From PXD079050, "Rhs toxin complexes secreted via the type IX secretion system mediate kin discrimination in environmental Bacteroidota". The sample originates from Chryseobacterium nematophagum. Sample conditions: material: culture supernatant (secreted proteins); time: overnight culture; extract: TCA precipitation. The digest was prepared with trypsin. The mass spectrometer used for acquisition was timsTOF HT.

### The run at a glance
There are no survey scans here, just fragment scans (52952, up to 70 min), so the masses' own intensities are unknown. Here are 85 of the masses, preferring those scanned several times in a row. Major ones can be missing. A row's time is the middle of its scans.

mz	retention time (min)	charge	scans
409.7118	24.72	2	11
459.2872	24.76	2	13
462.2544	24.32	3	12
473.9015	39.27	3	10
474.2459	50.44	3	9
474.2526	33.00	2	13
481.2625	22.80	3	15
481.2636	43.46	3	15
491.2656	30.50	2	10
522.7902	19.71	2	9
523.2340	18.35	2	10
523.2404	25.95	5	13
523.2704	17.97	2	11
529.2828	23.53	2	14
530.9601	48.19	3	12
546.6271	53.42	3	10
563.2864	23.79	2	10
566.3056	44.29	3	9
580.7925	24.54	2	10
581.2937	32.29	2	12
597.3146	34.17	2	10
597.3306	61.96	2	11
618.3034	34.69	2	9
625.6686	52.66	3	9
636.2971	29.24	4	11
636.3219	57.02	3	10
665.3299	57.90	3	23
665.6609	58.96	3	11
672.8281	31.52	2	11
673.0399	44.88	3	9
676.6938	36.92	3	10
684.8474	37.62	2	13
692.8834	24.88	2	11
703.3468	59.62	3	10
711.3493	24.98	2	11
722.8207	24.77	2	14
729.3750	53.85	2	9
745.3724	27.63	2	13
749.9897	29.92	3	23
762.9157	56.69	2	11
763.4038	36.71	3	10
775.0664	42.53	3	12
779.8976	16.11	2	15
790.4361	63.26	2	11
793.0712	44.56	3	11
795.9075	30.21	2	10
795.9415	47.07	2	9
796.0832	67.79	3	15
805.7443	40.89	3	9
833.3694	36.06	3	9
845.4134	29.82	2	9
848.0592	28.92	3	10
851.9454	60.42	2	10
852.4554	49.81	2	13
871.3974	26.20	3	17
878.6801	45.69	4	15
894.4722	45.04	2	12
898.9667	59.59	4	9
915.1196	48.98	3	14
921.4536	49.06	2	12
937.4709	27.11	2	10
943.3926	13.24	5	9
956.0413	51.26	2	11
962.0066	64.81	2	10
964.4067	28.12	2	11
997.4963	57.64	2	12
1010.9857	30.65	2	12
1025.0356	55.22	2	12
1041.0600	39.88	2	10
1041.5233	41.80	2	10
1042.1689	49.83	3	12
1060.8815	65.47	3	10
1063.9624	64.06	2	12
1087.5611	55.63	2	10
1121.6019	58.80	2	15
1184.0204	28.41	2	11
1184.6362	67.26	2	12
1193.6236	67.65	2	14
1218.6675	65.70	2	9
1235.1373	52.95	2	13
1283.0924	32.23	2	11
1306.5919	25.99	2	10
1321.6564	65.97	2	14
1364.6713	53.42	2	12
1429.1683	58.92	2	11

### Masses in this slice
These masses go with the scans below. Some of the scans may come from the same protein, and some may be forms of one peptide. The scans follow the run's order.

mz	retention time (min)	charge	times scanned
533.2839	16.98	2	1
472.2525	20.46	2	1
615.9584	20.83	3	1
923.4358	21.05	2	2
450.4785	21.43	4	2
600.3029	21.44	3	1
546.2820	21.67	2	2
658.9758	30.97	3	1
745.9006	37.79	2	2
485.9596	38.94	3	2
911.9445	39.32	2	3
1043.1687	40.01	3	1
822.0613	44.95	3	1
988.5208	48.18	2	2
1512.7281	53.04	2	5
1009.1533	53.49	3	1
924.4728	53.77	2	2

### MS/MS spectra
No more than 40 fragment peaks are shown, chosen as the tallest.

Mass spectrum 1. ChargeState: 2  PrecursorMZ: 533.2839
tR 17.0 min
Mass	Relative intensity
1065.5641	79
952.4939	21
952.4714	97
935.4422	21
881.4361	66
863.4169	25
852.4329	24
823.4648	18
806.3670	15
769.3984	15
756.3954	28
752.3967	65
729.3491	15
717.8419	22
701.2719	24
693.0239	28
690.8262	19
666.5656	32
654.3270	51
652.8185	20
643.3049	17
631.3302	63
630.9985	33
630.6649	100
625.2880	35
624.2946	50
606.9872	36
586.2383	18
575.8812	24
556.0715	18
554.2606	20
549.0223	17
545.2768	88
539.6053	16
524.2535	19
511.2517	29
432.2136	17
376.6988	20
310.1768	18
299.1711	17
Ranking:
1. IAEKANEYK, firm, 99%
Source protein: Glycoside hydrolase family 97 protein (D1632_09160, A0A3M7LCK0)
Labelled peaks: y2 = 310.1768; y6++ = 376.6988; y7-H2O++ = 432.2136; y5 = 624.2946; y6 = 752.3967; b7 = 756.3954; y7-H2O = 863.4169; y7 = 881.4361; y8-NH3 = 935.4422; y8 = 952.4714; prec = 1065.5641

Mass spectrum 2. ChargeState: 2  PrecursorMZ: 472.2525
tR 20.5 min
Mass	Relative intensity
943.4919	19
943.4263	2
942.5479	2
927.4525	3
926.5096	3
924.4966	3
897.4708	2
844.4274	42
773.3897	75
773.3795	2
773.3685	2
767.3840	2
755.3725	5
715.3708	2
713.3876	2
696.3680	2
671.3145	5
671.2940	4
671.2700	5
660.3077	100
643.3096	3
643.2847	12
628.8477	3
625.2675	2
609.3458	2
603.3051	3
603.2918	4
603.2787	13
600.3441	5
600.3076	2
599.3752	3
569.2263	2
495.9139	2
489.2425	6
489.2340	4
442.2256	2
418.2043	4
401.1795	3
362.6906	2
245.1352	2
Ranking:
1. VALGNAQDR, firm, 99%
Source protein: DUF5683 domain-containing protein (D1632_14625, A0A3M7LBA7)
Labelled peaks: y3-NH3 = 401.1795; y3 = 418.2043; y4 = 489.2425; y5 = 603.2787; y6-NH3 = 643.2847; y6 = 660.3077; y7-H2O = 755.3725; y7 = 773.3897; y8 = 844.4274; prec = 943.4919

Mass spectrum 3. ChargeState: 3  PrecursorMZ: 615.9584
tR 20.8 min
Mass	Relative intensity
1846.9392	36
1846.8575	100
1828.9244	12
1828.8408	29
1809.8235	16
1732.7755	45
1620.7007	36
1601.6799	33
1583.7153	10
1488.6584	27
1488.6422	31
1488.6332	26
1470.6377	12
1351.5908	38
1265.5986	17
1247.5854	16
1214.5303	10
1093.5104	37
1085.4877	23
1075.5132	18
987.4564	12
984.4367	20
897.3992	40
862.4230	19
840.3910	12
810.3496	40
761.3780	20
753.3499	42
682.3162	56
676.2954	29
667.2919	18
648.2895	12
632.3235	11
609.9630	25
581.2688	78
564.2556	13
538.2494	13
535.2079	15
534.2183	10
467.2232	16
Ranking:
1. LIMHHETSGSATNYER, firm, 99%
Source protein: Glycoside hydrolase family 97 protein (D1632_09160, A0A3M7LCK0)
Labelled peaks: y3 = 467.2232; int(MHHE) = 535.2079; b10-H2O++ = 538.2494; y4 = 581.2688; prec-H2O+++ = 609.9630; y12-H2O++ = 667.2919; y12++ = 676.2954; y5 = 682.3162; y6 = 753.3499; b6 = 761.3780; y14++ = 810.3496; y7 = 840.3910; b7 = 862.4230; y8 = 897.3992; y9 = 984.4367; b10-H2O = 1075.5132; y10 = 1085.4877; b10 = 1093.5104; y11 = 1214.5303; b12-H2O = 1247.5854; b12 = 1265.5986; y12 = 1351.5908; y13-H2O = 1470.6377; y13 = 1488.6422; y14-H2O = 1601.6799; y15 = 1732.7755

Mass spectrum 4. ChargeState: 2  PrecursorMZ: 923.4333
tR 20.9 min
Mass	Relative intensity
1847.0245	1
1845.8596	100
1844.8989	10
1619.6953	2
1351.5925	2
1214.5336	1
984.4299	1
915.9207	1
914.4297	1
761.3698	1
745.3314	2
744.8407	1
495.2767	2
Ranking:
1. LIMHHETSGSATNYER, good, 90%
Source protein: Glycoside hydrolase family 97 protein (D1632_09160, A0A3M7LCK0)
Labelled peaks: b4 = 495.2767; prec-H2O++ = 914.4297; y11 = 1214.5336; y12 = 1351.5925; y14 = 1619.6953; prec = 1845.8596

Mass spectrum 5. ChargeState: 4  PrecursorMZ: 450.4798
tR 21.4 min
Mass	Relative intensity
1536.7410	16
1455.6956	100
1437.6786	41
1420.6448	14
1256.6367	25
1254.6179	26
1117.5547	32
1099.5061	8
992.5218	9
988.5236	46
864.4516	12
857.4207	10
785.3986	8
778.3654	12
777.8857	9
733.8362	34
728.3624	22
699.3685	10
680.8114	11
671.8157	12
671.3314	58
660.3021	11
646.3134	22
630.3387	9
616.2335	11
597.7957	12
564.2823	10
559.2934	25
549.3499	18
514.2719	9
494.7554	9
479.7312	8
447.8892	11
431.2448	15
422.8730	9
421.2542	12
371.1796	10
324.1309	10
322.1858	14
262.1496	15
Ranking:
1. IMVNSHESVRPTGESR, firm, 99%
Source protein: Glycoside hydrolase family 97 protein (D1632_09160, A0A3M7LCK0)
Labelled peaks: y2 = 262.1496; y12+++ = 447.8892; y9++ = 494.7554; y10++ = 559.2934; y6 = 646.3134; y12++ = 671.3314; y13++ = 728.3624; y14++ = 777.8857; y7-NH3 = 785.3986; y9 = 988.5236; y10 = 1117.5547; y11 = 1254.6179; y13-H2O = 1437.6786; y13 = 1455.6956; y14-H2O = 1536.7410

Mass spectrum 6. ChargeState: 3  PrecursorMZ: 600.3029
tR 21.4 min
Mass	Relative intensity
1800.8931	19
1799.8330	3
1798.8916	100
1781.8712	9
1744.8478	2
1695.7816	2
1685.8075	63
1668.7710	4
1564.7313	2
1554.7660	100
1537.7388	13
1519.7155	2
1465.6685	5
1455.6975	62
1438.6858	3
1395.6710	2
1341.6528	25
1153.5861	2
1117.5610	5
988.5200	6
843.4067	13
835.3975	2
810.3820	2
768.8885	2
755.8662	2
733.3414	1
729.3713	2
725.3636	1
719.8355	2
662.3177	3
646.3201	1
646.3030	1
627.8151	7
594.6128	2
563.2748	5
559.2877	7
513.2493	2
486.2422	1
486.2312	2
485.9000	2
The same neutral mass as scan 5, in a different charge state and at about the same time. Recurring here: scan 5's y6, y9, y10, y10++ and y13.
Ranking:
1. IMVNSHESVRPTGESR, firm, 99%
Source protein: Glycoside hydrolase family 97 protein (D1632_09160, A0A3M7LCK0)
Labelled peaks: y10++ = 559.2877; y11++ = 627.8151; y6 = 646.3201; y13-NH3++ = 719.8355; y14-H2O++ = 768.8885; y15++ = 843.4067; y9 = 988.5200; y10 = 1117.5610; b10 = 1153.5861; y12 = 1341.6528; y13 = 1455.6975; b14 = 1537.7388; y14 = 1554.7660; y15-NH3 = 1668.7710; y15 = 1685.8075; prec = 1798.8916

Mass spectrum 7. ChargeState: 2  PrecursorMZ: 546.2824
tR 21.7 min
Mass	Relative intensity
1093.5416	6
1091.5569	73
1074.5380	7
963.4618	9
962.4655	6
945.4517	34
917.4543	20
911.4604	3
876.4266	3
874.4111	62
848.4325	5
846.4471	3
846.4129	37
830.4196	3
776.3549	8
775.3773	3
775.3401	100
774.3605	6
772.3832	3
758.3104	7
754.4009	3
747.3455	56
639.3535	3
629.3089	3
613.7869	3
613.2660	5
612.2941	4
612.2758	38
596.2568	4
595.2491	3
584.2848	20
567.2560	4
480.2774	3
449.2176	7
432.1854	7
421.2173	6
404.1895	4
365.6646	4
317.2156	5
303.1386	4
Ranking:
1. YREYYVAK, firm, 99%
Source protein: DUF5683 domain-containing protein (D1632_14625, A0A3M7LBA7)
Labelled peaks: y3 = 317.2156; a3 = 421.2173; b3-NH3 = 432.1854; b3 = 449.2176; y4 = 480.2774; a4 = 584.2848; b4-NH3 = 595.2491; b4 = 612.2758; a5 = 747.3455; b5-NH3 = 758.3104; y6 = 772.3832; b5 = 775.3401; a6 = 846.4129; b6 = 874.4111; y7-NH3 = 911.4604; a7 = 917.4543; b7 = 945.4517; prec = 1091.5569

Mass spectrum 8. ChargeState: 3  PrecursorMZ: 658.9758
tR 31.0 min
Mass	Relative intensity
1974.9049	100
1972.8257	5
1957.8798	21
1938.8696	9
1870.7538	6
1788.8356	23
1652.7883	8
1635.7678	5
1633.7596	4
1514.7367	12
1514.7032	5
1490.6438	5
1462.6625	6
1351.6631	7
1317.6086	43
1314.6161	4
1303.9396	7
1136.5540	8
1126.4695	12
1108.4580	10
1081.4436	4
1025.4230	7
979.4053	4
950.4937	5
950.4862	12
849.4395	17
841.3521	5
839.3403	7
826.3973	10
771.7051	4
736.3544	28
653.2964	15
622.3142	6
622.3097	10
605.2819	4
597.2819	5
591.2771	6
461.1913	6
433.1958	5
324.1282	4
Ranking:
1. GEHHYSQWTINHFYR, firm, 99%
Source protein: Glycoside hydrolase family 97 protein (D1632_09160, A0A3M7LCK0)
Labelled peaks: b3 = 324.1282; a4 = 433.1958; b4 = 461.1913; y4-NH3 = 605.2819; y4 = 622.3097; prec-NH3+++ = 653.2964; y5 = 736.3544; y12++ = 826.3973; b7 = 839.3403; y6 = 849.4395; y7 = 950.4862; b8 = 1025.4230; b9-H2O = 1108.4580; b9 = 1126.4695; y8 = 1136.5540; y10 = 1351.6631; a12 = 1462.6625; b12 = 1490.6438; y11 = 1514.7032; y12-H2O = 1633.7596; y13 = 1788.8356; prec = 1974.9049

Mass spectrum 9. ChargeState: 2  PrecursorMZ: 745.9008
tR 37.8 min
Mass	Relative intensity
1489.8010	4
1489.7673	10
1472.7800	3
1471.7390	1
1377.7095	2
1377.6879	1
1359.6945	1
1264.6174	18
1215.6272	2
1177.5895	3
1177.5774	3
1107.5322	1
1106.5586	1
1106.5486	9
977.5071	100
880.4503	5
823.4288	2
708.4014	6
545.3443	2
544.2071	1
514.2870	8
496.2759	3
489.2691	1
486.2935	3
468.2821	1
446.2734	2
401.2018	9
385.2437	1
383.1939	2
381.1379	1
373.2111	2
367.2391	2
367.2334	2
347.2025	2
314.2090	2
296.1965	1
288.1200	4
Ranking:
1. ILSAEPGDYVVTAR, firm, 99%
Source protein: Glycoside hydrolase family 97 protein (D1632_09160, A0A3M7LCK0)
Labelled peaks: int(SAE) = 288.1200; b3-H2O = 296.1965; b3 = 314.2090; y3 = 347.2025; b4-H2O = 367.2334; b4 = 385.2437; int(LSAE) = 401.2018; y4 = 446.2734; a5 = 486.2935; b5-H2O = 496.2759; b5 = 514.2870; y5 = 545.3443; y6 = 708.4014; y7 = 823.4288; y8 = 880.4503; y9 = 977.5071; y10 = 1106.5486; y11 = 1177.5895; y12 = 1264.6174; y13-H2O = 1359.6945; y13 = 1377.7095

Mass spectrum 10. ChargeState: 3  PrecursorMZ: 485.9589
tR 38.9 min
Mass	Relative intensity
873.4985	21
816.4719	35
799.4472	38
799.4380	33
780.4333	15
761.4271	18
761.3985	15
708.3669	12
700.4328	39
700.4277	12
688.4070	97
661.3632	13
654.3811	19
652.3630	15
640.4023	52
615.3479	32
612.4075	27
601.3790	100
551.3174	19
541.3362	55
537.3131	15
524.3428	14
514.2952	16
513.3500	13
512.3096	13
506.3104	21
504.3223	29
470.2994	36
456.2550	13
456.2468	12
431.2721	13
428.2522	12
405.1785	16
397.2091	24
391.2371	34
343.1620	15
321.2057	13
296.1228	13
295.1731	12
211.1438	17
Ranking:
1. LIKDAVQSPLMLK, firm, 99%
Source protein: Glycoside hydrolase family 97 protein (D1632_09160, A0A3M7LCK0)
Labelled peaks: int(PL) = 211.1438; y3 = 391.2371; b8++ = 428.2522; b4 = 470.2994; y4 = 504.3223; b5 = 541.3362; y5 = 601.3790; a6 = 612.4075; y11++ = 615.3479; b6 = 640.4023; y6 = 688.4070; y7-NH3 = 799.4380; y7 = 816.4719

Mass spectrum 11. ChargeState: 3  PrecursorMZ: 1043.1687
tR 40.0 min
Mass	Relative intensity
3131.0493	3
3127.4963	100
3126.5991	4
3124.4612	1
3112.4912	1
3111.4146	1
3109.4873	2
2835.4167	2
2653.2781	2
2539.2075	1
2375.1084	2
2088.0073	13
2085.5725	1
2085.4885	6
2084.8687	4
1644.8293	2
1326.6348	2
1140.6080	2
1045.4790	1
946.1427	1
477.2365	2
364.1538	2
Ranking:
1. YEAIIYEDGKDADYINNPQSYNIYKK, tentative, 60%
Source protein: Glycoside hydrolase family 97 protein (D1632_09160, A0A3M7LCK0), if the peptide is right
Labelled peaks: b3 = 364.1538; b4 = 477.2365; y9 = 1140.6080; y13 = 1644.8293; y20 = 2375.1084; y24 = 2835.4167; prec = 3127.4963

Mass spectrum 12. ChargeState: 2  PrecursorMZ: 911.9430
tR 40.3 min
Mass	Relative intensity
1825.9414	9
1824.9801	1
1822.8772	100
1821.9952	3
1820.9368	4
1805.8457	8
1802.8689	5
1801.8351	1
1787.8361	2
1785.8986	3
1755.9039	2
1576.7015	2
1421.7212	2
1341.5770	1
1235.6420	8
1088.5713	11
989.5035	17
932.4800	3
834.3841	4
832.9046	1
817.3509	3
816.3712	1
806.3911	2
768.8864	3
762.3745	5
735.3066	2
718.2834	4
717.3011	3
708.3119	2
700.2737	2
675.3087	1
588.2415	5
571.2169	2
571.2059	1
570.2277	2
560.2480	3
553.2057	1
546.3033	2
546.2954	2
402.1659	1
Ranking:
1. GTENWFVGGITDENKR, firm, 99%
Source protein: Glycoside hydrolase family 97 protein (D1632_09160, A0A3M7LCK0)
Labelled peaks: b4 = 402.1659; y4 = 546.3033; a5 = 560.2480; b5-H2O = 570.2277; b5-NH3 = 571.2169; b5 = 588.2415; b6-H2O = 717.3011; b6-NH3 = 718.2834; b6 = 735.3066; y6 = 762.3745; b7-H2O = 816.3712; b7-NH3 = 817.3509; y14++ = 832.9046; b7 = 834.3841; y8 = 932.4800; y9 = 989.5035; y10 = 1088.5713; y11 = 1235.6420; y12 = 1421.7212; prec = 1822.8772

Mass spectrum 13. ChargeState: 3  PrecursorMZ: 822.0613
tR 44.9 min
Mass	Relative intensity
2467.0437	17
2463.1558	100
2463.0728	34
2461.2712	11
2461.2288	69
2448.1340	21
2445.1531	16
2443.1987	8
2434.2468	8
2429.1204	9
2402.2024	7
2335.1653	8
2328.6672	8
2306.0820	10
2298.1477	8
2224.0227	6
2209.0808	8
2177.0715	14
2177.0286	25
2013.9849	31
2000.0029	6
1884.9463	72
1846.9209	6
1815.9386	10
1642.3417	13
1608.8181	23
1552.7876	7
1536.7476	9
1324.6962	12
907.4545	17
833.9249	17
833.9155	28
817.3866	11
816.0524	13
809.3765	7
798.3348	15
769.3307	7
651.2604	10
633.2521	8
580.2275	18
Ranking:
1. GTEYEAFGGNNPDHQTILPFTR, good, 90%
Source protein: Glycoside hydrolase family 97 protein (D1632_09160, A0A3M7LCK0)
Labelled peaks: b5 = 580.2275; b6-H2O = 633.2521; b6 = 651.2604; b7 = 798.3348; prec-H2O+++ = 816.0524; y15++ = 833.9155; y16++ = 907.4545; y11 = 1324.6962; y13 = 1552.7876; y17 = 1884.9463; y18 = 2013.9849; y19 = 2177.0286; y20 = 2306.0820

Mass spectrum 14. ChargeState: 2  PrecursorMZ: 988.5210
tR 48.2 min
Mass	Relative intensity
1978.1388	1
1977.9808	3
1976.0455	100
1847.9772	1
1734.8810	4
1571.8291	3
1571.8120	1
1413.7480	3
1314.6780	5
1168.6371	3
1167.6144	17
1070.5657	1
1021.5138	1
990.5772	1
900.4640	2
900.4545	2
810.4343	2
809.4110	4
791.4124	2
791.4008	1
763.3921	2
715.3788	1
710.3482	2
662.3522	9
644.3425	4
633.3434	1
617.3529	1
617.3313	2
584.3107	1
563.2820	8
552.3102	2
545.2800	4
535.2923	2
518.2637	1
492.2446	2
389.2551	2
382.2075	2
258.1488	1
Ranking:
1. AGLYSAVFPGLGQYYNKK, firm, 99%
Source protein: DUF5683 domain-containing protein (D1632_14625, A0A3M7LBA7)
Labelled peaks: y3 = 389.2551; b5 = 492.2446; y4-NH3 = 535.2923; b6-H2O = 545.2800; y4 = 552.3102; b6 = 563.2820; y10++ = 584.3107; b7-H2O = 644.3425; b7 = 662.3522; y5 = 715.3788; b8-H2O = 791.4124; b8 = 809.4110; y7 = 900.4545; y9 = 1070.5657; y10 = 1167.6144; y11 = 1314.6780; y12 = 1413.7480; y14 = 1571.8291; y15 = 1734.8810; y16 = 1847.9772

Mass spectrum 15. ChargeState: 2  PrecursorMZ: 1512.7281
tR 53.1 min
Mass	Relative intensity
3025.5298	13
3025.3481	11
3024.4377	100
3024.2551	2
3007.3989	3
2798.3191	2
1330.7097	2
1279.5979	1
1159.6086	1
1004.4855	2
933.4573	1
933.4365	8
Ranking:
1. INPVATAYSTAGAIGGWDSSTAPNGSWSASK, tentative, 60%
Source protein: Fibrobacter succinogenes major paralogous domain-containing protein (D1632_03365, A0A3M7LE72), if the peptide is right
Labelled peaks: y9 = 933.4365; y10 = 1004.4855; y13 = 1279.5979; b14 = 1330.7097; prec = 3024.4377

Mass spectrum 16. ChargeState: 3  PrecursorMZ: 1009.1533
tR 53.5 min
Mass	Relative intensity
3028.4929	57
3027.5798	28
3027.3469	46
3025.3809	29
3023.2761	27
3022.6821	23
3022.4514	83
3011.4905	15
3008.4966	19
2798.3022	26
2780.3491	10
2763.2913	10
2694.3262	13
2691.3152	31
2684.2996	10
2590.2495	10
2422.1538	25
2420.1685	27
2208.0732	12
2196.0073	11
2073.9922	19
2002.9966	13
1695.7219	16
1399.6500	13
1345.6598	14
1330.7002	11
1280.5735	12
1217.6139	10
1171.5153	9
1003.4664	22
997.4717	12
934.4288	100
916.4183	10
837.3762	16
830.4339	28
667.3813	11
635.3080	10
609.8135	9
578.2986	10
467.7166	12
Ranking:
1. INPVATAYSTAGAIGGWDSSTAPN(+0.98)GSWSASK, good, 85%
Source protein: Fibrobacter succinogenes major paralogous domain-containing protein (D1632_03365, A0A3M7LE72)
Labelled peaks: y9++ = 467.7166; y5 = 578.2986; b7 = 667.3813; b8 = 830.4339; y8 = 837.3762; y9-H2O = 916.4183; y9 = 934.4288; prec-NH3+++ = 1003.4664; y24-NH3++ = 1171.5153; b13 = 1217.6139; y13 = 1280.5735; b14 = 1330.7002; y29++ = 1399.6500; y17 = 1695.7219; b22-H2O = 2073.9922; y23 = 2196.0073; y29 = 2798.3022

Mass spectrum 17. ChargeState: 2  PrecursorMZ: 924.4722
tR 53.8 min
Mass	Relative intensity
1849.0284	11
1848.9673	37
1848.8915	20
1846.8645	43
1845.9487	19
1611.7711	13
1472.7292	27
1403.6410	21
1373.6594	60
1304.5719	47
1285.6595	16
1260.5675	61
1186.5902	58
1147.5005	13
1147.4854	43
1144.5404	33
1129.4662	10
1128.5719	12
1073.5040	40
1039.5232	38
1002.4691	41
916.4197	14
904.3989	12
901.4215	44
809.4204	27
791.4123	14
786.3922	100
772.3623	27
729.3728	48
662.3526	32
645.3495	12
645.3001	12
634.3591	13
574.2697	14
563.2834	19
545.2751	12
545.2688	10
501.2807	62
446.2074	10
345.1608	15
Compared with scan 14, this peptide measures about 128.10 Da lighter. The peaks in common include that scan's b6, b7 and b8. Moved by the same mass: that scan's y7 to 772.3623 (y6 here), y10 to 1039.5232 (y9 here), y11 to 1186.5902 (y10 here), y12 to 1285.6595 (y11 here).
Ranking:
1. AGLYSAVFPGLGQYYNK, good, 90%
Source protein: DUF5683 domain-containing protein (D1632_14625, A0A3M7LBA7)
Labelled peaks: b6-H2O = 545.2688; b6 = 563.2834; a7 = 634.3591; b7 = 662.3526; y6 = 772.3623; b8-H2O = 791.4123; b8 = 809.4204; y9 = 1039.5232; y10 = 1186.5902; y11 = 1285.6595

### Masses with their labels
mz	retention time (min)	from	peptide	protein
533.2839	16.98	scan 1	IAEKANEYK	Glycoside hydrolase family 97 protein (A0A3M7LCK0)
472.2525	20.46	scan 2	VALGNAQDR	DUF5683 domain-containing protein (A0A3M7LBA7)
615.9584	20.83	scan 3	LIMHHETSGSATNYER	Glycoside hydrolase family 97 protein (A0A3M7LCK0)
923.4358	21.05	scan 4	LIMHHETSGSATNYER	Glycoside hydrolase family 97 protein (A0A3M7LCK0)
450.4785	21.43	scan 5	IMVNSHESVRPTGESR	Glycoside hydrolase family 97 protein (A0A3M7LCK0)
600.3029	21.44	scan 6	IMVNSHESVRPTGESR	Glycoside hydrolase family 97 protein (A0A3M7LCK0)
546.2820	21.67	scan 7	YREYYVAK	DUF5683 domain-containing protein (A0A3M7LBA7)
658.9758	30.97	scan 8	GEHHYSQWTINHFYR	Glycoside hydrolase family 97 protein (A0A3M7LCK0)
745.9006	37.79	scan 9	ILSAEPGDYVVTAR	Glycoside hydrolase family 97 protein (A0A3M7LCK0)
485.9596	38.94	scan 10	LIKDAVQSPLMLK	Glycoside hydrolase family 97 protein (A0A3M7LCK0)
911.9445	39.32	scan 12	GTENWFVGGITDENKR	Glycoside hydrolase family 97 protein (A0A3M7LCK0)
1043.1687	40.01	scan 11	YEAIIYEDGKDADYINNPQSYNIYKK (uncertain)	Glycoside hydrolase family 97 protein (A0A3M7LCK0), if the peptide is right
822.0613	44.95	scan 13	GTEYEAFGGNNPDHQTILPFTR	Glycoside hydrolase family 97 protein (A0A3M7LCK0)
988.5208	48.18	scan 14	AGLYSAVFPGLGQYYNKK	DUF5683 domain-containing protein (A0A3M7LBA7)
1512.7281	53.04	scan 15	INPVATAYSTAGAIGGWDSSTAPNGSWSASK (uncertain)	Fibrobacter succinogenes major paralogous domain-containing protein (A0A3M7LE72), if the peptide is right
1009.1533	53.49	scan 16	INPVATAYSTAGAIGGWDSSTAPN(+0.98)GSWSASK	Fibrobacter succinogenes major paralogous domain-containing protein (A0A3M7LE72)
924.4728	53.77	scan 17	AGLYSAVFPGLGQYYNK	DUF5683 domain-containing protein (A0A3M7LBA7)

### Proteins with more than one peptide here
- Scans 1, 3, 4, 5, 6, 8, 9, 10, 12 and 13: 8 peptides of Glycoside hydrolase family 97 protein (D1632_09160, A0A3M7LCK0). These scans cover residues 213-225, 425-440, 469-508, 521-542, 620-633 and 637-652 of its 718 residues. Scan 11 may belong here too.
- Scans 2, 7, 14 and 17: 4 peptides of DUF5683 domain-containing protein (D1632_14625, A0A3M7LBA7). These scans cover residues 70-87, 115-122 and 140-148 of its 212 residues.